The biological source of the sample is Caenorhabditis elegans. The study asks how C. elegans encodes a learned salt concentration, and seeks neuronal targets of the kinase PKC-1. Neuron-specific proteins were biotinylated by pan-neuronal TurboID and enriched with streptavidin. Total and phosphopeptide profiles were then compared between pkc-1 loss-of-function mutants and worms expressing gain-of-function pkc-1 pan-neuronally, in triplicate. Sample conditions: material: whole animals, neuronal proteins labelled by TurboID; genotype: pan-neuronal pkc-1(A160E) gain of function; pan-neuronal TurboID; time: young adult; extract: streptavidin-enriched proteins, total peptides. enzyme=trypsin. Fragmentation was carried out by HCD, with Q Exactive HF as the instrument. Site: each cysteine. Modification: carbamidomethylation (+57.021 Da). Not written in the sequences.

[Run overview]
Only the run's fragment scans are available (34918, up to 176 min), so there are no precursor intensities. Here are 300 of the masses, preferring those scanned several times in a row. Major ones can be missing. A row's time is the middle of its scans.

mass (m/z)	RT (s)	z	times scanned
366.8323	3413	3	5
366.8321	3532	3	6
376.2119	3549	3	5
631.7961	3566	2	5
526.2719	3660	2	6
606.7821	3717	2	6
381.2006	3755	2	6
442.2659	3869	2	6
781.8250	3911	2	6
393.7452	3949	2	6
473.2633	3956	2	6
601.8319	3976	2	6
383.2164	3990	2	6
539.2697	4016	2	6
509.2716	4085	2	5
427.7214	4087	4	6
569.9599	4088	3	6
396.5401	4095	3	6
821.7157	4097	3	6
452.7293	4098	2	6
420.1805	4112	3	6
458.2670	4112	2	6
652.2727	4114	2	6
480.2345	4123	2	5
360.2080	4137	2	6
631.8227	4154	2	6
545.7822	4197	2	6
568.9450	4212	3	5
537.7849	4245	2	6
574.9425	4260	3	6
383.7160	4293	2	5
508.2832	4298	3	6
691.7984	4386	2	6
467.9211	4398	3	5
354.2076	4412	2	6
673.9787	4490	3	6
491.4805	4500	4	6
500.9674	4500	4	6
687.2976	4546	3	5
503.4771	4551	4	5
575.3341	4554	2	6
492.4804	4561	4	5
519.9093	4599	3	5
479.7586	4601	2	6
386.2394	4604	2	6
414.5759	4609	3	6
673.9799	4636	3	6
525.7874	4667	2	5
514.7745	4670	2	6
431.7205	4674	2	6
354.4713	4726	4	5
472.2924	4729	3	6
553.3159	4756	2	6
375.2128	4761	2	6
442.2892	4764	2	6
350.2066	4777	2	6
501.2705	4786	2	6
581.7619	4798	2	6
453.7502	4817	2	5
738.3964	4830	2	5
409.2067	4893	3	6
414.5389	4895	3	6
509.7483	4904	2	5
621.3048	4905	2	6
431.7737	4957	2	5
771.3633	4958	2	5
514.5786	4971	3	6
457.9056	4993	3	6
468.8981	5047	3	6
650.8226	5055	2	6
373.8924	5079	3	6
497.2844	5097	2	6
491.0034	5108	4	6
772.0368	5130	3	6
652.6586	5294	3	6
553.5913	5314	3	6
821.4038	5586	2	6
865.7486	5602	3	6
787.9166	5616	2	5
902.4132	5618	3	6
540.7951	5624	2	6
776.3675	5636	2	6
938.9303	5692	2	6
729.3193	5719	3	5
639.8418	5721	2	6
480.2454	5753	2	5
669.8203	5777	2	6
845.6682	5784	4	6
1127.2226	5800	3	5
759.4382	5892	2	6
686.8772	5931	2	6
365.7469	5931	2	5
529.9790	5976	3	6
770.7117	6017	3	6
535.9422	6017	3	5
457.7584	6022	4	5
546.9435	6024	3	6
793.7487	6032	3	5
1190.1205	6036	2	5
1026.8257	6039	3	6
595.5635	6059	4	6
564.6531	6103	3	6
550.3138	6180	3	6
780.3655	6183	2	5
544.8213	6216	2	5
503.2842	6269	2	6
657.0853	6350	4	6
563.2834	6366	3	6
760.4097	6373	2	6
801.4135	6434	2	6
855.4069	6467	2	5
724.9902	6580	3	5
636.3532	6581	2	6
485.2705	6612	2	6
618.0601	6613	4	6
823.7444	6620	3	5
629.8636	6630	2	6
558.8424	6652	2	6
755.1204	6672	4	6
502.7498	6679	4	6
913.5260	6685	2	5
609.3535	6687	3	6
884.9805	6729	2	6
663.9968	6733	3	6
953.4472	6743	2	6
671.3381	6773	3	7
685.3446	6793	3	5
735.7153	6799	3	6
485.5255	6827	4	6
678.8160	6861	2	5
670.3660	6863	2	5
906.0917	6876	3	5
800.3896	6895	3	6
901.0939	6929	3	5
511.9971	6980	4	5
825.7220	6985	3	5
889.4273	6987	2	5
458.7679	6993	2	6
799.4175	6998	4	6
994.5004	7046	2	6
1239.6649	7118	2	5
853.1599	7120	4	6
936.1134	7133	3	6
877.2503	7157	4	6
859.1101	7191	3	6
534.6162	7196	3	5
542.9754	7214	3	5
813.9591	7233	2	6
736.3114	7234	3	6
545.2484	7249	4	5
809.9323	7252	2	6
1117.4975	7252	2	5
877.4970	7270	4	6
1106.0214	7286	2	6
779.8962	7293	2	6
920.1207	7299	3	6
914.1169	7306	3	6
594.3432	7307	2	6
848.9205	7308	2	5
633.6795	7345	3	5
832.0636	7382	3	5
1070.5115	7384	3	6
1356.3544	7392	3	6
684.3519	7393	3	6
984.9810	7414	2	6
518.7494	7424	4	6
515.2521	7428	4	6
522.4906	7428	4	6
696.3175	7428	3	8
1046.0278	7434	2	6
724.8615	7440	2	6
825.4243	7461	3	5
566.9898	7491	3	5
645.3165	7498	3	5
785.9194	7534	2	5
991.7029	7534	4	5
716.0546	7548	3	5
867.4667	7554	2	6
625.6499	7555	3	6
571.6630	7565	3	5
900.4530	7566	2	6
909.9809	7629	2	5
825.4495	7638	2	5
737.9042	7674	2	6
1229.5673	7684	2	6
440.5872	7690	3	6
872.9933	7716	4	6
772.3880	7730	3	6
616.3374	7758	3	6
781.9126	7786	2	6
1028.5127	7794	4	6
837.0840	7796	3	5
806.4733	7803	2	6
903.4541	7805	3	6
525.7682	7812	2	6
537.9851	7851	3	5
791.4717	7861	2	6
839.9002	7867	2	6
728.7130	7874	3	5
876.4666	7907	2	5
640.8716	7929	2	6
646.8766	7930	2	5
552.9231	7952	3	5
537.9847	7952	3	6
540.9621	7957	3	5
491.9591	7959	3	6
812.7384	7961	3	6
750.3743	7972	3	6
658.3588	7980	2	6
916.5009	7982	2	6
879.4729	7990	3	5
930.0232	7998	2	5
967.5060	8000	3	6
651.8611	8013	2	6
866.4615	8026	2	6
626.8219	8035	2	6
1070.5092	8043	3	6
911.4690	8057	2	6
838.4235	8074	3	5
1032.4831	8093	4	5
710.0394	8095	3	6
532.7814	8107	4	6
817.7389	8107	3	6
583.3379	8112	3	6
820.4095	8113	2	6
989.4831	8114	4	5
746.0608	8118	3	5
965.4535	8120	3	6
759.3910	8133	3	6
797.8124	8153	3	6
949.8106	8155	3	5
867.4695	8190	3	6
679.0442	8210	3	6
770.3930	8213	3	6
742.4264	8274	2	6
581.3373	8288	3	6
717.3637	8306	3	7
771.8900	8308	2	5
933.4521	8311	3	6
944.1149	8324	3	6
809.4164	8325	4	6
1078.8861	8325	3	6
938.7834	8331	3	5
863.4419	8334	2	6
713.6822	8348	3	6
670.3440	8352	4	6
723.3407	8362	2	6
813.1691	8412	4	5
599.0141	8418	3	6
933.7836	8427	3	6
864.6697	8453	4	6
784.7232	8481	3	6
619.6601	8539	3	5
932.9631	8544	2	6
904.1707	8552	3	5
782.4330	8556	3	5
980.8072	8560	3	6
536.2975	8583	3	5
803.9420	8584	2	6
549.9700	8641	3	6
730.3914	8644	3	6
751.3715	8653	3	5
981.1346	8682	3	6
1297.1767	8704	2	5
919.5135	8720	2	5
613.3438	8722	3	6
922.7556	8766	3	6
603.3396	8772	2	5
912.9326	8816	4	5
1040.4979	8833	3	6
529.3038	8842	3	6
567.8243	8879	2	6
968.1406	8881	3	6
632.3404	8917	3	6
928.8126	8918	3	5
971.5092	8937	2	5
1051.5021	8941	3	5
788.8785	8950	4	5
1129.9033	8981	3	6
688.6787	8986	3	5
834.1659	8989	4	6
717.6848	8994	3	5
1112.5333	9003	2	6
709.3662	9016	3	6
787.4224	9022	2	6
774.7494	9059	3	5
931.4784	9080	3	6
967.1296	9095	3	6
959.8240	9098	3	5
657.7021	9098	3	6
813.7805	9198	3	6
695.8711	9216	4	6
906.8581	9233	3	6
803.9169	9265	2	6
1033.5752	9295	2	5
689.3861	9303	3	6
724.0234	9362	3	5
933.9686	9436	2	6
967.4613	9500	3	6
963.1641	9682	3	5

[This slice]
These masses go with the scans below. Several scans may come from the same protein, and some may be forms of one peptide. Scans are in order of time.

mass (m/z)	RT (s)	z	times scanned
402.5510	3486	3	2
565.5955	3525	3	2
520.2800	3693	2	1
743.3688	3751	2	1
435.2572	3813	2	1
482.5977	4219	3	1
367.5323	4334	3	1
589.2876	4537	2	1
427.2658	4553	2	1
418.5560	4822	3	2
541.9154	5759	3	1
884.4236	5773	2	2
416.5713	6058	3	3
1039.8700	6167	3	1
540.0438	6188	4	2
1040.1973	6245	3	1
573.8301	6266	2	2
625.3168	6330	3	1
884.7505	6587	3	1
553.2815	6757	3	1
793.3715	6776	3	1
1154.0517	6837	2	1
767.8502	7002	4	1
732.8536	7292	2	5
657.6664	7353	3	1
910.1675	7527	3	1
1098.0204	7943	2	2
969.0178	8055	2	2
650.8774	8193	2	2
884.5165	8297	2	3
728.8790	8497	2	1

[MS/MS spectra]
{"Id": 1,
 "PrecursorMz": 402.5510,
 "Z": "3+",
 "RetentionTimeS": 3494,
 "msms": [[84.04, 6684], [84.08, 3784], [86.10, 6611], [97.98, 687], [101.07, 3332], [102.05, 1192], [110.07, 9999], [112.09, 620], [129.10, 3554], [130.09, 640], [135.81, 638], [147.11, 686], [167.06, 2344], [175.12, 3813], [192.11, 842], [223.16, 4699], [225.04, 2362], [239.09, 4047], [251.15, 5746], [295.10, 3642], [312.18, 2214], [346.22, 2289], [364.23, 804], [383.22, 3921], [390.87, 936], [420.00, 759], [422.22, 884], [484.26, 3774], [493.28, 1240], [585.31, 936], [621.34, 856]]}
Peak labels:
Imm-E-H2O	84.04
Imm-L/I	86.10
Imm-Q	101.07
Imm-E	102.05
Imm-H	110.07
Imm-R-NH3	112.09
y1	175.12
y3++	192.11
a2	223.16
b2	251.15
y2	312.18
b3-H2O	346.22
b3	364.23
y3	383.22
y4	484.26
b4	493.28
y5	585.31
b5	621.34
Peptide: HILEQTTAHR [99%]
Protein: Intermediate filament protein ifc-2 (ifc-2, Q21067)

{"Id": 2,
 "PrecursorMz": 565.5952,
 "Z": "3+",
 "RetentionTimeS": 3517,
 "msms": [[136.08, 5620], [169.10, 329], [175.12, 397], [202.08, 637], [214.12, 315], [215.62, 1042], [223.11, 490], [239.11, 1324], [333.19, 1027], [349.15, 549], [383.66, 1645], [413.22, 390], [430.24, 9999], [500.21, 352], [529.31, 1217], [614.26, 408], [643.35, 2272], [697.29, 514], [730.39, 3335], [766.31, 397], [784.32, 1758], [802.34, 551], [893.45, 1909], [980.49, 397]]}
Peak labels:
Imm-Y	136.08
internal PA	169.10
y1	175.12
internal SN	202.08
internal NV	214.12
y4++	215.62
b2	239.11
y3	333.19
b7-H2O++	349.15
y4-NH3	413.22
y4	430.24
b5	500.21
y5	529.31
b6	614.26
y6	643.35
b7-H2O	697.29
y7	730.39
b8-H2O	784.32
b8	802.34
y8	893.45
y9	980.49
Peptide: THSSSNTSYSNVPASR [99%]
Protein: Intermediate filament protein ifc-2 (ifc-2, Q21067)

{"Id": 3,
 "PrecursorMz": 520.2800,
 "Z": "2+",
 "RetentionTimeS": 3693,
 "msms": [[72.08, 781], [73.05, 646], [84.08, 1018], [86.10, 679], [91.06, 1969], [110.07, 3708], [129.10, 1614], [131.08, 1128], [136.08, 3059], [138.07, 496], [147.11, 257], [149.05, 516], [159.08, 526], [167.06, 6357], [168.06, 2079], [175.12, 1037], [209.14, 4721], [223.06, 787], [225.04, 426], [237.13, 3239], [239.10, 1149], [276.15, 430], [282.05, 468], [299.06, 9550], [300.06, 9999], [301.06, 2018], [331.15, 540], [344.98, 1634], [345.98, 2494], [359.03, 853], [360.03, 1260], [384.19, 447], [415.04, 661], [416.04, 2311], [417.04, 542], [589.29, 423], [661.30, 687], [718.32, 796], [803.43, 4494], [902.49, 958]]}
Peak labels:
Imm-V	72.08
Imm-L/I	86.10
Imm-H	110.07
y1	175.12
a2	209.14
b2	237.13
y3-NH3	384.19
y5	589.29
y7	803.43
y8	902.49
Peptide: HVTISTPER [99%]
Protein: SCP domain-containing protein (CELE_F57B7.2, B6EU60)

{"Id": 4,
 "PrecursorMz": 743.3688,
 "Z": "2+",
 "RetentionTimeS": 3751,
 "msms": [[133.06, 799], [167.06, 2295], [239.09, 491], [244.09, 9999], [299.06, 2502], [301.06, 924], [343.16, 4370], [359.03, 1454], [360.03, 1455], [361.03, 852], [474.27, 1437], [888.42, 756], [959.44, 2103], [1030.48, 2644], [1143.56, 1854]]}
Peak labels:
b2	244.09
b3	343.16
y5	474.27
y9	888.42
y10	959.44
y11	1030.48
y12	1143.56
Peptide: DQVLAANNAN(deam)GQAAK [75%]; DQVLAAN(deam)NANGQAAK [5%]; DQVLAANN(deam)ANGQAAK [5%]
Localization is not certain.
Protein: Probable V-type proton ATPase subunit H 2 (vha-15, Q22494)

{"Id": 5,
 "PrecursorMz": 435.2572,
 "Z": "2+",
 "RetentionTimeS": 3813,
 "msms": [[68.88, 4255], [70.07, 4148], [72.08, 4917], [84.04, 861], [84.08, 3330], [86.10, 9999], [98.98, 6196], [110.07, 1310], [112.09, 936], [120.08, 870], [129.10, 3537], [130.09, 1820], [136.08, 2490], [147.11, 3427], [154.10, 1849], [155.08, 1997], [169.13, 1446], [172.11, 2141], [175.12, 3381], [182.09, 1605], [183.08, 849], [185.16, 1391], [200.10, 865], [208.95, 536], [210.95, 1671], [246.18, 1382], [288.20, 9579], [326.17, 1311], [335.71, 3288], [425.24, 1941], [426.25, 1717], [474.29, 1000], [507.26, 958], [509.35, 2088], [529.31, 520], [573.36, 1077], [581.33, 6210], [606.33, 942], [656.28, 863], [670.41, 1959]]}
Peak labels:
Imm-P	70.07
Imm-V	72.08
Imm-E-H2O	84.04
Imm-K-NH3	84.08
y1-H2O	129.10
y1-NH3	130.09
y1	147.11
a2	172.11
b2-H2O	182.09
b2-NH3	183.08
b2	200.10
y2	246.18
internal PVE	326.17
y6++	335.71
internal PVEV	425.24
parent-H2O++	426.25
y4	474.29
b5-H2O	507.26
y5	573.36
b6-H2O	606.33
y6	670.41
Peptide: QAPVEVVK [95%]
Protein: Aminomethyltransferase (gcst-1, Q22968)

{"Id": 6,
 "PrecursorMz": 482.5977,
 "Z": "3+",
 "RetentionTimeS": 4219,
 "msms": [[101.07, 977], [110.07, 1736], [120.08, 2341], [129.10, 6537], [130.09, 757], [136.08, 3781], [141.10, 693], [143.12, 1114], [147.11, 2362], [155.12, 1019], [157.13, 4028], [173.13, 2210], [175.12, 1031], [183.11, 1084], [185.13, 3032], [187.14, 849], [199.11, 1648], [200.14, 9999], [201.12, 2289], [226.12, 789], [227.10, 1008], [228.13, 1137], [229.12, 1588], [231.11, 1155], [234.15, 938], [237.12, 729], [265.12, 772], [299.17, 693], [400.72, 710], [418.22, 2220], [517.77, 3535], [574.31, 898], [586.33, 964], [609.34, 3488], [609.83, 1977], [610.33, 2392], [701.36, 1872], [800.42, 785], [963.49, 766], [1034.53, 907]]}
Peak labels:
Imm-H	110.07
y1-H2O	129.10
y1-NH3	130.09
Imm-Y	136.08
y1	147.11
internal IA-CO	157.13
internal IA	185.13
a2	200.14
b2	228.13
y2	234.15
b3	299.17
y7++	400.72
y9++	517.77
y10++	574.31
y5	586.33
y11++	609.83
y11++ iso1	610.33
y6	701.36
y7	800.42
y8	963.49
y9	1034.53
Peptide: NIAIAYVDKSHSK [99%]
Protein: Aminomethyltransferase (gcst-1, Q22968)

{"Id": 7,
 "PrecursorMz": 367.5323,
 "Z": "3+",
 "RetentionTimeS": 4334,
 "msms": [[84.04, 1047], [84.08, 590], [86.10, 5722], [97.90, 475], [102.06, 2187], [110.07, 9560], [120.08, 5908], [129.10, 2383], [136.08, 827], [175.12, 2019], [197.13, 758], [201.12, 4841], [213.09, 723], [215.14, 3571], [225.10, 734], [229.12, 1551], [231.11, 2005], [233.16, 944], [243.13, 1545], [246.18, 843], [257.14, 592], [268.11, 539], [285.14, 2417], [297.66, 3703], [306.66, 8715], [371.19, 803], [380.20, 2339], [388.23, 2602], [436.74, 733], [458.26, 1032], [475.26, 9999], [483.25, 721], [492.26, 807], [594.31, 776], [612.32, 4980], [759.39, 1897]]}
Peak labels:
Imm-E-H2O	84.04
Imm-L/I	86.10
Imm-E	102.06
Imm-H	110.07
Imm-F	120.08
y1	175.12
a2	201.12
internal EL-CO	215.14
internal HS	225.10
b2	229.12
internal EL	243.13
internal FH-CO	257.14
internal FH	285.14
y6-H2O++	297.66
y6++	306.66
y7-H2O++	371.19
y7++	380.20
y4	388.23
y8++	436.74
y5	475.26
y9-H2O++	492.26
y6-H2O	594.31
y6	612.32
y7	759.39
Peptide: VELFHSAAAR [99%]
Protein: Probable V-type proton ATPase subunit H 2 (vha-15, Q22494)

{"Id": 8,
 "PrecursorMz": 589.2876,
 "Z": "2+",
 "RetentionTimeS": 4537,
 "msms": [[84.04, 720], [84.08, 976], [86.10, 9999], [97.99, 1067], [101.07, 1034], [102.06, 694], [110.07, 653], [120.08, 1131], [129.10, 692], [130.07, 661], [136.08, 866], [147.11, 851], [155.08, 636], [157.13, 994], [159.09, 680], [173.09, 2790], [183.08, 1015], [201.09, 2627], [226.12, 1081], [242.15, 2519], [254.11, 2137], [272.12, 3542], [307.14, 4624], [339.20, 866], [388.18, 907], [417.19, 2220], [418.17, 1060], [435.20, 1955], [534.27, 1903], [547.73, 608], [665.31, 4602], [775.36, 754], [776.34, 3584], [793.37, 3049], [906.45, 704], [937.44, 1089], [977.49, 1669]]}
Peak labels:
Imm-E-H2O	84.04
Imm-K-NH3	84.08
Imm-L/I	86.10
Imm-Q	101.07
a1	102.06
y1-H2O	129.10
y1	147.11
a2	173.09
b2-H2O	183.08
b2	201.09
internal LQ	242.15
b3-H2O	254.11
b3	272.12
y2	307.14
y3-H2O	417.19
y3-NH3	418.17
y3	435.20
y4	534.27
y5	665.31
y6-NH3	776.34
y6	793.37
y7	906.45
y8	977.49
Peptide: EAALQMVQCK [99%]
Protein: Probable V-type proton ATPase subunit H 2 (vha-15, Q22494)

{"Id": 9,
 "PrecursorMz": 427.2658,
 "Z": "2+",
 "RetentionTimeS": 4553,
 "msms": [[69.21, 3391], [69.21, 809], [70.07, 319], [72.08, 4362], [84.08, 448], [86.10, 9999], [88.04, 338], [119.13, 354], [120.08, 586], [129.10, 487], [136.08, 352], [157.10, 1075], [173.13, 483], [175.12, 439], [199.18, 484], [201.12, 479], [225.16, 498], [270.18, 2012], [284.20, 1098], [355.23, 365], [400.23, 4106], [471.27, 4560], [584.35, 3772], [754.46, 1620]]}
Peak labels:
Imm-P	70.07
Imm-V	72.08
Imm-L/I	86.10
a2	129.10
b2	157.10
y1	175.12
b3	270.18
internal GLL	284.20
internal GLLA	355.23
y4	400.23
y5	471.27
y6	584.35
y8	754.46
Peptide: VGLLAPAGR [99%]
Protein: Aminomethyltransferase (gcst-1, Q22968)

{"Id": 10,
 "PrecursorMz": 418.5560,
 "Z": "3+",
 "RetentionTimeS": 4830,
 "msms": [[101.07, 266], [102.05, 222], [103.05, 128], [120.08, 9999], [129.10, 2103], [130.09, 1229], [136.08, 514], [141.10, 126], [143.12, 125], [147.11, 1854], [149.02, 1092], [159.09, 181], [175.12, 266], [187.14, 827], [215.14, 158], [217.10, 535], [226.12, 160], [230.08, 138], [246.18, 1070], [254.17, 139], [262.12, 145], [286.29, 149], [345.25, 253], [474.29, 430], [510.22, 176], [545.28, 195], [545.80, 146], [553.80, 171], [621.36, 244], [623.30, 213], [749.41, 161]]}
Peak labels:
Imm-Q	101.07
Imm-E	102.05
Imm-F	120.08
y1-H2O	129.10
y1-NH3	130.09
y1	147.11
internal ND	230.08
y2	246.18
b2	262.12
y3	345.25
y4	474.29
y9-NH3++	545.28
y9++	553.80
y5	621.36
y6	749.41
Peptide: FNDKQFEVVK [99%]
Protein: Probable V-type proton ATPase subunit H 2 (vha-15, Q22494)

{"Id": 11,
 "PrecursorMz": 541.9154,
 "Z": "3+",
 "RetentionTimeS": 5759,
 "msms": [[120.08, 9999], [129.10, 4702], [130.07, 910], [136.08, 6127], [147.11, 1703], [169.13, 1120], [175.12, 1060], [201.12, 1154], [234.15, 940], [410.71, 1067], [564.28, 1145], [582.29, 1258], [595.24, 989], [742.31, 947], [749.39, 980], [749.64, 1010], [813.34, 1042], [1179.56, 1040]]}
Peak labels:
Imm-F	120.08
y1-H2O	129.10
y1	147.11
y2	234.15
b5-H2O	564.28
b5	582.29
y5	595.24
y6	742.31
y7	813.34
Peptide: THETITQAFDDMSK [90%]
Protein: Vacuolar protein-sorting-associated protein 36 (vps-36, Q19519)

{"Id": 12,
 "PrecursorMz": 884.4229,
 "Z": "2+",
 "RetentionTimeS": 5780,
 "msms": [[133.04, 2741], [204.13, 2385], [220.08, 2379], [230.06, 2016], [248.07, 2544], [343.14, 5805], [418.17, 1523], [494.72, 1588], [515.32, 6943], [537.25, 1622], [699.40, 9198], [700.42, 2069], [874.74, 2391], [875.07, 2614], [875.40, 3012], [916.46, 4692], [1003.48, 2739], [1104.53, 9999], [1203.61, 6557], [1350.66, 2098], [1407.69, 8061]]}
Peak labels:
a1	133.04
y2	204.13
a2	220.08
b2-H2O	230.06
b2	248.07
b3-H2O	343.14
b4	418.17
y5	515.32
y7	699.40
y9	916.46
y10	1003.48
y11	1104.53
y12	1203.61
y13	1350.66
y14	1407.69
Peptide: CSIGFVTSGCPSPTLGK [99%]
Protein: Aminomethyltransferase (gcst-1, Q22968)

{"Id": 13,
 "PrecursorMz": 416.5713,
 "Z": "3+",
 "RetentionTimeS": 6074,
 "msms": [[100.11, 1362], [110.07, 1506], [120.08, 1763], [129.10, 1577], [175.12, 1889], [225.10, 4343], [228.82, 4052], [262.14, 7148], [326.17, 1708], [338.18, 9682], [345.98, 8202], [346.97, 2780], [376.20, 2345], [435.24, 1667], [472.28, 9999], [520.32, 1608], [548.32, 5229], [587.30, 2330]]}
Peak labels:
Imm-H	110.07
y1-H2O	129.10
b2	225.10
y2	262.14
internal IDP	326.17
b3	338.18
b4	435.24
y4	472.28
a5	520.32
b5	548.32
y5	587.30
Peptide: SHLPLIDPLDK [99%]
Protein: Aminomethyltransferase (gcst-1, Q22968)

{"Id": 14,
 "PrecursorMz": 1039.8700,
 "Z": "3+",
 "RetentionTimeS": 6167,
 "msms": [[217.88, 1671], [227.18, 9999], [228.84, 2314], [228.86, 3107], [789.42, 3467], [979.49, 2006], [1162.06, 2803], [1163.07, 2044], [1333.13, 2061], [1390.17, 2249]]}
Peak labels:
b2	227.18
y9	789.42
y22++	979.49
y25++	1162.06
Peptide: ILLNGANVTTYTSNTHGSGSGIAVGGVVGGSTR [60%]; another sequence or form [40%]
Protein: Intermediate filament protein ifc-2 (ifc-2, Q21067), if the peptide is right

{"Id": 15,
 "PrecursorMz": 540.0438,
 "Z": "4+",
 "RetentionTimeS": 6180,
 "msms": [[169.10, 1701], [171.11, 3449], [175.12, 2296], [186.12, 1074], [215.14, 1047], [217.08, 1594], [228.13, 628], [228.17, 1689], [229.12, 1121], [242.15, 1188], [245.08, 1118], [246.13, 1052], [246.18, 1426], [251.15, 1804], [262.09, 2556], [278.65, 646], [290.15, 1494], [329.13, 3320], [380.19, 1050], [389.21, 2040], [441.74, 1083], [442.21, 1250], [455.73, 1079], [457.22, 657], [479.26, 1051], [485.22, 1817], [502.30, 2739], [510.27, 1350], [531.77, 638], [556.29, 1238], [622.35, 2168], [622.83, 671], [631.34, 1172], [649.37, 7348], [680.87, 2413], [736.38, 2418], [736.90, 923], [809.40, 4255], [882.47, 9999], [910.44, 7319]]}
Peak labels:
b2	228.17
y2	246.18
b5++	278.65
internal PAC	329.13
internal ELH	380.19
y7++	441.74
internal PACL	442.21
internal KPAC	457.22
internal VELH	479.26
y8++	510.27
b5	556.29
y5	622.35
y10-NH3++	622.83
y10++	631.34
y11++	680.87
y12-NH3++	736.38
y7	882.47
Peptide: VKPACLQVELHPYFTQVK [90%]
Protein: NADP-dependent oxidoreductase domain-containing protein (CELE_Y39G8B.1, Q9NAI5)

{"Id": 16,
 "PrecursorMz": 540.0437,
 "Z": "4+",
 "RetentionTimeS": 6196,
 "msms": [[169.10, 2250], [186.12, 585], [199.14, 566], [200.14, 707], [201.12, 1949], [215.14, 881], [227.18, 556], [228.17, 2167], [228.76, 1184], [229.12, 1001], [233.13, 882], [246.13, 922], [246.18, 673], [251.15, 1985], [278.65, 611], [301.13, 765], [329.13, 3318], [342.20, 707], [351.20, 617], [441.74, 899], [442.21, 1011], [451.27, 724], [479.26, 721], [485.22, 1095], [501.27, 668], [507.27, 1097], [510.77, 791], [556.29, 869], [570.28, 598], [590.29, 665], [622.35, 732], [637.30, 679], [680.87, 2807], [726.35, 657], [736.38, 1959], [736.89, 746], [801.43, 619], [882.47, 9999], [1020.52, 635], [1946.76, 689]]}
The same precursor as scan 15 and at about the same time. Shared peaks include that scan's b2, b5, b5++, y2, y5, y7, y7++ and y11++.
Peak labels:
internal PA	169.10
internal VE-CO	201.12
b2	228.17
internal VE	229.12
y2	246.18
internal LH	251.15
b5++	278.65
internal PAC	329.13
internal VEL	342.20
y7++	441.74
internal PACL	442.21
internal VELH	479.26
y8-H2O++	501.27
b5	556.29
y5	622.35
internal PYFTQ	637.30
y11++	680.87
y12-NH3++	736.38
y7	882.47
Peptide: VKPACLQVELHPYFTQVK [90%]
Protein: NADP-dependent oxidoreductase domain-containing protein (CELE_Y39G8B.1, Q9NAI5)

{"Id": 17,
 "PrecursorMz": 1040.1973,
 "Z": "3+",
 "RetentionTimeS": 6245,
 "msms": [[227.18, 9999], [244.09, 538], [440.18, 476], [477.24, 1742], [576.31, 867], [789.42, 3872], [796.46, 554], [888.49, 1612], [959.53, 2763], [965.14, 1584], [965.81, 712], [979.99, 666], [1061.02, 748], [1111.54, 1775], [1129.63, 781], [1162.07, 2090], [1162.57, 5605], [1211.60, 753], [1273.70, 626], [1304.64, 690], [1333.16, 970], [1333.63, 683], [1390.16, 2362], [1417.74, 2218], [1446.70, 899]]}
Peak labels:
b2	227.18
internal N(deam)GA	244.09
y5	477.24
y6	576.31
y9	789.42
b8	796.46
y10	888.49
y11	959.53
y23++	1061.02
y24++	1111.54
y13	1129.63
y25++	1162.07
y25++ iso1	1162.57
y26++	1211.60
y15	1273.70
y30++	1390.16
y17	1417.74
y31++	1446.70
Peptide: ILLN(deam)GANVTTYTSNTHGSGSGIAVGGVVGGSTR [70%]; ILLNGAN(deam)VTTYTSNTHGSGSGIAVGGVVGGSTR [15%]
Localization is not certain.
Protein: Intermediate filament protein ifc-2 (ifc-2, Q21067)

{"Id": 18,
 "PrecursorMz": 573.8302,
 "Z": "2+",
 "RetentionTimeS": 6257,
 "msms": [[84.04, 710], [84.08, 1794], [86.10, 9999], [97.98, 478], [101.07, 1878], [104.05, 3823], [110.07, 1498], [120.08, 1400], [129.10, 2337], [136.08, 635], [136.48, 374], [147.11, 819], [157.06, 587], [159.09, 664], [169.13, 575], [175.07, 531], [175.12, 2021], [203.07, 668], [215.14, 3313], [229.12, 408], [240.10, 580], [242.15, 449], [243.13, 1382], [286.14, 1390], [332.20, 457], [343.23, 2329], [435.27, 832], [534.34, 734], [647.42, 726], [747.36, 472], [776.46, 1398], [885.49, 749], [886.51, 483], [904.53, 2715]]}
Peak labels:
Imm-E-H2O	84.04
Imm-L/I	86.10
Imm-Q	101.07
Imm-F	120.08
y1	175.12
a2	215.14
b2	243.13
y3	435.27
y4	534.34
y5	647.42
y6	776.46
y7-H2O	886.51
y7	904.53
Peptide: IEQELVFIR [99%]
Protein: Intermediate filament protein ifc-2 (ifc-2, Q21067)

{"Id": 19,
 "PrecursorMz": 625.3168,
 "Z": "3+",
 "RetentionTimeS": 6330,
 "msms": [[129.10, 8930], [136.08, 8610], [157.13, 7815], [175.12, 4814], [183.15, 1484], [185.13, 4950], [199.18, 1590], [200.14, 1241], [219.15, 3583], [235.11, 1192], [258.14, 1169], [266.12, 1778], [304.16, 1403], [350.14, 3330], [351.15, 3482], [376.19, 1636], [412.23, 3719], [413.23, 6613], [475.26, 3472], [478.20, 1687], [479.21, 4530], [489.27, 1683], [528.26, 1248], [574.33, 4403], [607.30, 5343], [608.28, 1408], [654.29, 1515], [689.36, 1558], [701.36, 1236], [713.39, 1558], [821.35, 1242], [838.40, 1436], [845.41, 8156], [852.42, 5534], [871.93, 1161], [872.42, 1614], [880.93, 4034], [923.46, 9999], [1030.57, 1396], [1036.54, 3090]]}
Peak labels:
Imm-Y	136.08
a2	157.13
y1	175.12
b2	185.13
internal AY	235.11
y3	376.19
y4	475.26
y5	574.33
y6	689.36
b7	701.36
b8	838.40
y15++	845.41
y7	852.42
y16-H2O++	871.93
y16-NH3++	872.42
y16++	880.93
y8	923.46
y9	1036.54
Peptide: IASSNLDHLAYDVVSNR [99%]
Protein: U3 small nucleolar RNA-associated protein 13 C-terminal domain-containing protein (CELE_Y53C12B.1, O18215)

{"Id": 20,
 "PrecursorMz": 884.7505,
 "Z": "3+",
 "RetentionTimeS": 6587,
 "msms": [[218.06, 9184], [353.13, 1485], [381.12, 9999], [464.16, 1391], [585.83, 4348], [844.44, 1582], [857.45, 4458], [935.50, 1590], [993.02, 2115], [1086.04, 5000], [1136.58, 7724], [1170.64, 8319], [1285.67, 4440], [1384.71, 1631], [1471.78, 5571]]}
Peak labels:
b2	218.06
a3	353.13
b3	381.12
b4-H2O	464.16
y10++	585.83
y7	844.44
y15++	857.45
y17++	935.50
y18++	993.02
y20++	1086.04
y21++	1136.58
y10	1170.64
y11	1285.67
y13	1471.78
Peptide: CGYTGEDGVEISVDPTKAEQLVER [90%]
Protein: Aminomethyltransferase (gcst-1, Q22968)

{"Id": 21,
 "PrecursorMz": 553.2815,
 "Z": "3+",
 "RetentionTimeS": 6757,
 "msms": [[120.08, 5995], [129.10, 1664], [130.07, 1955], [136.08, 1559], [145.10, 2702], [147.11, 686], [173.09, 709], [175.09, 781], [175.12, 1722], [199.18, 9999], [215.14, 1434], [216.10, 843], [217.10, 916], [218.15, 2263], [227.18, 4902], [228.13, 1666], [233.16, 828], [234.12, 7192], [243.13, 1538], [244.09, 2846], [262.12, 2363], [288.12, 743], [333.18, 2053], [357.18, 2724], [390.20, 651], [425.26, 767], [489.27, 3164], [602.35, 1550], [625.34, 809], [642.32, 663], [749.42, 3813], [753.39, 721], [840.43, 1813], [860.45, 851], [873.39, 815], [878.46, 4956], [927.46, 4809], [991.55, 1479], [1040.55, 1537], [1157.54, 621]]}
Peak labels:
Imm-F	120.08
y1	175.12
a2	234.12
b2	262.12
internal INE	357.18
y3	425.26
y5	625.34
y11++	642.32
y7	840.43
y8	927.46
y9	1040.55
Peptide: NFINEISSQAEHIR [99%]
Protein: Uncharacterized protein (mlt-8, O02106)

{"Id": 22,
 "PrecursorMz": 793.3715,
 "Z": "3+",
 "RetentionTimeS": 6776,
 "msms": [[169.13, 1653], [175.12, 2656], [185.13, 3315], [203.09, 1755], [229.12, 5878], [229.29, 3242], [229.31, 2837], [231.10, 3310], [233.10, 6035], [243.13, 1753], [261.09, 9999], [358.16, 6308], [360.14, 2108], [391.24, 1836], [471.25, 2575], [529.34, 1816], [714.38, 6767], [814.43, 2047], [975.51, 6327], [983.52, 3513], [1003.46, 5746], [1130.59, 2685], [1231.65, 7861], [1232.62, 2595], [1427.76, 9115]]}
Peak labels:
y1	175.12
internal MA	203.09
internal ET	231.10
a2	233.10
b2	261.09
internal ETE	360.14
y4	529.34
y12++	714.38
y14++	814.43
y8	983.52
y9	1130.59
y10	1231.65
y12	1427.76
Peptide: METEEMAEPVTFSTEHLLQR [90%]
Protein: COP9 signalosome complex subunit 6 (csn-6, Q95PZ0)

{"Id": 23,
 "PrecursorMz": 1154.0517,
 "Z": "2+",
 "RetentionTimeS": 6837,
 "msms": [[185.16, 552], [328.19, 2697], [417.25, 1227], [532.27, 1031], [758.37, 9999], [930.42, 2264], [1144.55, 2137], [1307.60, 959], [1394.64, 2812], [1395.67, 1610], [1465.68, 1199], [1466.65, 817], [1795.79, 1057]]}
Peak labels:
a2	185.16
b3	328.19
y3	417.25
y4	532.27
y6	758.37
y8	930.42
y10	1144.55
y11	1307.60
y12	1394.64
y13	1465.68
y16	1795.79
Peptide: VIDLADNTASYTIGDPEDELR [99%]
Protein: U3 small nucleolar RNA-associated protein 13 C-terminal domain-containing protein (CELE_Y53C12B.1, O18215)

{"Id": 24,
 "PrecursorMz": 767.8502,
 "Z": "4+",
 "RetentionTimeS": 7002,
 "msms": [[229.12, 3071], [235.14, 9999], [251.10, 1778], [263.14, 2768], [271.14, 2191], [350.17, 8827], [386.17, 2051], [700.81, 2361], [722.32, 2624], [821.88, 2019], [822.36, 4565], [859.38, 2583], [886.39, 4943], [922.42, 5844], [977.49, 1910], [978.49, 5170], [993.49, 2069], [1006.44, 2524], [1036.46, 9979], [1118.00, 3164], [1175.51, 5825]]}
Peak labels:
internal VY-CO	235.14
internal VY	263.14
internal VGN	271.14
b3	350.17
internal GNVD	386.17
y12++	700.81
y7	722.32
y8	859.38
y15++	886.39
y9	1006.44
y19++	1036.46
y20++	1118.00
y21++	1175.51
Peptide: SVYVGNVDYGATAEEIEQHFHGCGSVSR [90%]
Protein: RRM domain-containing protein (pabp-2, Q93233)

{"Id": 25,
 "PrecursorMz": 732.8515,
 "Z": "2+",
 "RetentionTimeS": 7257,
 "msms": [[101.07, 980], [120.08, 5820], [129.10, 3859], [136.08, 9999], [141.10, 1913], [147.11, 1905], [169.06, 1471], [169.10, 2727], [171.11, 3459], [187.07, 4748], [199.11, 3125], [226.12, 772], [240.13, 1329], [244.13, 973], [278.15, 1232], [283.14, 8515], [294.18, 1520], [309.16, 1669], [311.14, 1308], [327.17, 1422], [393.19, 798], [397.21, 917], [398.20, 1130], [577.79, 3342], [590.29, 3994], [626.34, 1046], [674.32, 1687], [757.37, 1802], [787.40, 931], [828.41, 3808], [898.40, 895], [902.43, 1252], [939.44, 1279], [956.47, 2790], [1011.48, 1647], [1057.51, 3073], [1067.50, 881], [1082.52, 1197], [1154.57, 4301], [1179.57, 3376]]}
Peak labels: none
Peptide: not identified
Part of the spectrum fits: YFPTQAMNFAFK, 2+, precursor 732.85. Ions: y1 147.11, y2 294.18, b2 311.14, y6 757.37, y7 828.41, y8 956.47, y9 1057.51, y10 1154.57

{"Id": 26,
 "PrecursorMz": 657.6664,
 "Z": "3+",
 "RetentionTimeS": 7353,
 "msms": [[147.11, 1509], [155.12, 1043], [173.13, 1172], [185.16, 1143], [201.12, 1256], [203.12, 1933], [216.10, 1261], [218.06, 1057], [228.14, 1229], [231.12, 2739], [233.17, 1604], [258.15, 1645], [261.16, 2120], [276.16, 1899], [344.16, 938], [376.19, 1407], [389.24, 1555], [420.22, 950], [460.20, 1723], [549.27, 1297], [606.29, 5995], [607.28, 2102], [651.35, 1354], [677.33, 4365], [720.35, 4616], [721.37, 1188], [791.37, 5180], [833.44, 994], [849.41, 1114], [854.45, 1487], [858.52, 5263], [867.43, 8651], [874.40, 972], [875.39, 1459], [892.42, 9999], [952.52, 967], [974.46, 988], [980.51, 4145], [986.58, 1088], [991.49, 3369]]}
Peak labels:
y1	147.11
internal VT-CO	173.13
internal VT	201.12
internal TN	216.10
internal GC	218.06
internal FL-CO	233.17
y2-H2O	258.15
internal FL	261.16
y2	276.16
internal TNAG	344.16
internal DFL	376.19
y3	389.24
b4	460.20
y4	549.27
y5	606.29
y6	677.33
b6	720.35
y7	791.37
b7-H2O	849.41
b7	867.43
y8-H2O	874.40
y8-NH3	875.39
y8	892.42
a8	952.52
y9-NH3	974.46
b8	980.51
y9	991.49
Peptide: TDKDFLFLVTNAGCIEK [99%]
Protein: Aminomethyltransferase (gcst-1, Q22968)

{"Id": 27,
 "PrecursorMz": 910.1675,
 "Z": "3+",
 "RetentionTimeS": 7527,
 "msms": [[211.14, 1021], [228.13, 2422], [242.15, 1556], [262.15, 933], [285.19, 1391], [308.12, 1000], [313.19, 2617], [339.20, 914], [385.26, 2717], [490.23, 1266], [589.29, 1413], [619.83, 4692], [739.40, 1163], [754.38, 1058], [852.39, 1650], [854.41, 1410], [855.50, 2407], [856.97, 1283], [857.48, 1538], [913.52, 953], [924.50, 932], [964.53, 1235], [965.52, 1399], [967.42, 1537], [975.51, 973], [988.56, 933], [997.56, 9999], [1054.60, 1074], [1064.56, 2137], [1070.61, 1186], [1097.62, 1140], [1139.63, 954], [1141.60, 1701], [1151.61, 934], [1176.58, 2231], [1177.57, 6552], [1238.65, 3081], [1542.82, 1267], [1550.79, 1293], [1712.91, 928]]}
Peak labels:
b2	228.13
internal AIG	242.15
internal SGY	308.12
internal SKP	313.19
internal PAIG	339.20
y9	855.50
y17++	856.97
y17++ iso1	857.48
y18++	913.52
y20-H2O++	988.56
y20++	997.56
y11	1070.61
y22++	1097.62
y15	1542.82
y17	1712.91
Peptide: LNSGYSIPAIGLGTWQSKPGEVAAAIK [90%]
Protein: NADP-dependent oxidoreductase domain-containing protein (CELE_Y39G8B.1, Q9NAI5)

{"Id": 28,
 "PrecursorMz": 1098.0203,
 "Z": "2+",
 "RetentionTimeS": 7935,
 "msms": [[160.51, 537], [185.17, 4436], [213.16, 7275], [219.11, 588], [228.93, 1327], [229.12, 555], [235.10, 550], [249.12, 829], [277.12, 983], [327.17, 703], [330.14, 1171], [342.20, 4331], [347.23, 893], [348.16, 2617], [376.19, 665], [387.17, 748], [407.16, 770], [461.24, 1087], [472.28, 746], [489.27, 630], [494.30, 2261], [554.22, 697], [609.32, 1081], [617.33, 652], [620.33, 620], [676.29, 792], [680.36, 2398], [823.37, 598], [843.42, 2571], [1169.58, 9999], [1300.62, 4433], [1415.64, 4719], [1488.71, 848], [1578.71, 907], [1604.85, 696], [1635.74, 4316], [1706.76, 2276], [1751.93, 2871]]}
Peak labels:
a2	185.17
b2	213.16
internal FA	219.11
internal VE	229.12
internal EF-CO	249.12
internal EF	277.12
internal PTQ	327.17
internal EFA-H2O	330.14
b3	342.20
y3	347.23
internal EFA	348.16
internal VEF	376.19
internal AGYD	407.16
b4	489.27
y4	494.30
y5	609.32
b6	617.33
internal PTQYAD	676.29
y6	680.36
y7	843.42
y10	1169.58
y11	1300.62
y12	1415.64
y13	1578.71
y14	1635.74
y15	1706.76
Peptide: LVEFAGYDMPTQYADFSIK [99%]
Protein: Aminomethyltransferase (gcst-1, Q22968)

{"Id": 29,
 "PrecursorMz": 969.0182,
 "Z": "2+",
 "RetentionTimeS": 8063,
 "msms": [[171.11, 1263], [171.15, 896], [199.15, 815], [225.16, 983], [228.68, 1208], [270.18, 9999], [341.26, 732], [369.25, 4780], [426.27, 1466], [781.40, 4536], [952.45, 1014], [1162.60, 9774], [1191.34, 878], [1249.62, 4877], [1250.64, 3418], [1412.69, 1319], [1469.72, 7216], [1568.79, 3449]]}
Peak labels:
b2	171.11
internal VV-CO	171.15
internal VV	199.15
b3	270.18
a4	341.26
b4	369.25
y7	781.40
y11	1162.60
y12	1249.62
y13	1412.69
y14	1469.72
y15	1568.79
Peptide: GIVVVGYSPLGNPGSAFFR [99%]
Protein: NADP-dependent oxidoreductase domain-containing protein (CELE_Y39G8B.1, Q9NAI5)

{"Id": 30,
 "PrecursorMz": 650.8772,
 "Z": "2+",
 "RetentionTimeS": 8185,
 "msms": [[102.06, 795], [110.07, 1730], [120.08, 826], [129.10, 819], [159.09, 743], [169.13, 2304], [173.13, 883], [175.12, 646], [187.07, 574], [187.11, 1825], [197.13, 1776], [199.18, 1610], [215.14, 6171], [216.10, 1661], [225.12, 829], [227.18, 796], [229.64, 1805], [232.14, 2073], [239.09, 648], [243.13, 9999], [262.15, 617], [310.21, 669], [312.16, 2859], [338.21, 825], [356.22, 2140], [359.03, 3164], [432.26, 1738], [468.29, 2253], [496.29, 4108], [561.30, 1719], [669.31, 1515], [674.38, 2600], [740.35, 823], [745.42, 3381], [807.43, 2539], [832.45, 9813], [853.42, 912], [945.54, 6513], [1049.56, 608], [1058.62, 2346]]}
Peak labels:
a1	102.06
y1	175.12
internal EG	187.07
internal LI-CO	199.18
a2	215.14
b2-H2O	225.12
internal LI	227.18
b2	243.13
y2	262.15
b3-H2O	338.21
b3	356.22
y4	432.26
y5	561.30
y6	674.38
y7	745.42
y8	832.45
y9	945.54
y10	1058.62
Peptide: ELILSALEGLSR [99%]
Protein: Uso1_p115_head domain-containing protein (uso-1, G5EGG0)

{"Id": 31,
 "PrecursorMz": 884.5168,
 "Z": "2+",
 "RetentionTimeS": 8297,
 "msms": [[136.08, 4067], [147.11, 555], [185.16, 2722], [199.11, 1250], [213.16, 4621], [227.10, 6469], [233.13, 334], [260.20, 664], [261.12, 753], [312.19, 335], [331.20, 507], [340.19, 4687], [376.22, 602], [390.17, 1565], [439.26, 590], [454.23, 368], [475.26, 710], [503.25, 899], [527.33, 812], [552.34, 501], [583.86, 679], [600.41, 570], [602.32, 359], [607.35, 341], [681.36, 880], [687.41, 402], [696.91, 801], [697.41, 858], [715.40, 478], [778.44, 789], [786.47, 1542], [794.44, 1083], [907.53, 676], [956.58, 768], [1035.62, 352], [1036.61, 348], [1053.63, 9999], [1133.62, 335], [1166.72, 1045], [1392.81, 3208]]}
Peak labels:
Imm-Y	136.08
y1	147.11
a2	185.16
internal PE-CO	199.11
b2	213.16
internal PE	227.10
internal YP-CO	233.13
y2	260.20
internal YP	261.12
internal PEL	340.19
b3	376.22
internal YPE	390.17
internal PGIGE	454.23
internal LYPE	503.25
y11++	583.86
y5	600.41
b5	602.32
internal PELPGI	607.35
a6	687.41
y13++	696.91
y13++ iso1	697.41
b6	715.40
y14++	778.44
y7	786.47
b7-H2O	794.44
y9	956.58
y10-H2O	1035.62
y10-NH3	1036.61
y10	1053.63
y11	1166.72
y13	1392.81
Peptide: VLYPELPGIGENLILK [99%]
Protein: SCP domain-containing protein (CELE_F57B7.2, B6EU60)

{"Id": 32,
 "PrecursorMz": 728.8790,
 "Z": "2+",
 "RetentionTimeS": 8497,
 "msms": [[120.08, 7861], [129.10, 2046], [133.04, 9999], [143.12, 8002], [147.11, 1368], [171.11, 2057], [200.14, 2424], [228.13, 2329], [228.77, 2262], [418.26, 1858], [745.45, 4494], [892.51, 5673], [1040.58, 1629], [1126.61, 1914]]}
Peak labels:
Imm-F	120.08
y1-H2O	129.10
Imm-C(cam)	133.04
a2	143.12
y1	147.11
b2	171.11
y4	418.26
y7	745.45
y8	892.51
y10	1126.61
Peptide: GICSFFVEVTGIK [99%]
Protein: Peptidase M20 dimerisation domain-containing protein (pes-9, O18000)

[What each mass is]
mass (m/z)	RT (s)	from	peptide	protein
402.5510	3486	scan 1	HILEQTTAHR	ifc-2
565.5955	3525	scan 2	THSSSNTSYSNVPASR	ifc-2
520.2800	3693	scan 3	HVTISTPER	SCP domain-containing protein (B6EU60)
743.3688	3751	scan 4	DQVLAANNAN(deam)GQAAK (site uncertain)	vha-15
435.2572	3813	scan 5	QAPVEVVK	gcst-1
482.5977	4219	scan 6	NIAIAYVDKSHSK	gcst-1
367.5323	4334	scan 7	VELFHSAAAR	vha-15
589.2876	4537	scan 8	EAALQMVQCK	vha-15
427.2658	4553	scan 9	VGLLAPAGR	gcst-1
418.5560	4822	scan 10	FNDKQFEVVK	vha-15
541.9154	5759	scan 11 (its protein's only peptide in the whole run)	THETITQAFDDMSK	vps-36 (rests on one peptide)
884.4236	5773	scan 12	CSIGFVTSGCPSPTLGK	gcst-1
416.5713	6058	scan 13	SHLPLIDPLDK	gcst-1
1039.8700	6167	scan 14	ILLNGANVTTYTSNTHGSGSGIAVGGVVGGSTR (uncertain)	ifc-2, if the peptide is right
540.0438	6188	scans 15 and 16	VKPACLQVELHPYFTQVK	NADP-dependent oxidoreductase domain-containing protein (Q9NAI5)
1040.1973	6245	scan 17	ILLN(deam)GANVTTYTSNTHGSGSGIAVGGVVGGSTR (site uncertain)	ifc-2
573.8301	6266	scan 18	IEQELVFIR	ifc-2
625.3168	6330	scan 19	IASSNLDHLAYDVVSNR	U3 small nucleolar RNA-associated protein 13 C-terminal domain-containing protein (O18215)
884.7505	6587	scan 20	CGYTGEDGVEISVDPTKAEQLVER	gcst-1
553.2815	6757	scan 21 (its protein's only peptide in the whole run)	NFINEISSQAEHIR	mlt-8 (rests on one peptide)
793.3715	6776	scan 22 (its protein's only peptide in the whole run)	METEEMAEPVTFSTEHLLQR	csn-6 (rests on one peptide)
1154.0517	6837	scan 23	VIDLADNTASYTIGDPEDELR	U3 small nucleolar RNA-associated protein 13 C-terminal domain-containing protein (O18215)
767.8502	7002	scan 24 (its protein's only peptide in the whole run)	SVYVGNVDYGATAEEIEQHFHGCGSVSR	pabp-2 (rests on one peptide)
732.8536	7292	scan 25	unknown	-
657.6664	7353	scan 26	TDKDFLFLVTNAGCIEK	gcst-1
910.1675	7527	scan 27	LNSGYSIPAIGLGTWQSKPGEVAAAIK	NADP-dependent oxidoreductase domain-containing protein (Q9NAI5)
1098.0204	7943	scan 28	LVEFAGYDMPTQYADFSIK	gcst-1
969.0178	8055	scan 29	GIVVVGYSPLGNPGSAFFR	NADP-dependent oxidoreductase domain-containing protein (Q9NAI5)
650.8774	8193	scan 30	ELILSALEGLSR	uso-1
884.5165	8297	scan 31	VLYPELPGIGENLILK	SCP domain-containing protein (B6EU60)
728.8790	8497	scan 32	GICSFFVEVTGIK	pes-9

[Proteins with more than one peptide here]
- Scans 1, 2, 17 and 18: 4 peptides of Intermediate filament protein ifc-2 (ifc-2, Q21067). These scans cover residues 109-118, 234-242, 390-422 and 430-445 of its 622 residues. Scan 14 may belong here too.
- Scans 3 and 31: 2 peptides of SCP domain-containing protein (CELE_F57B7.2, B6EU60). These scans cover residues 197-212 and 317-325 of its 330 residues.
- Scans 4, 7, 8 and 10: 4 peptides of Probable V-type proton ATPase subunit H 2 (vha-15, Q22494). These scans cover residues 65-79, 112-121, 291-300 and 370-379 of its 470 residues.
- Scans 5, 6, 9, 12, 13, 20, 26 and 28: 8 peptides of Aminomethyltransferase (gcst-1, Q22968). These scans cover residues 41-59, 128-144, 217-240, 318-326, 330-370 and 383-390 of its 402 residues.
- Scans 15, 16, 27 and 29: 3 peptides of NADP-dependent oxidoreductase domain-containing protein (CELE_Y39G8B.1, Q9NAI5). These scans cover residues 7-33, 176-193 and 202-220 of its 316 residues.
- Scans 19 and 23: 2 peptides of U3 small nucleolar RNA-associated protein 13 C-terminal domain-containing protein (CELE_Y53C12B.1, O18215). These scans cover residues 42-62 and 274-290 of its 793 residues.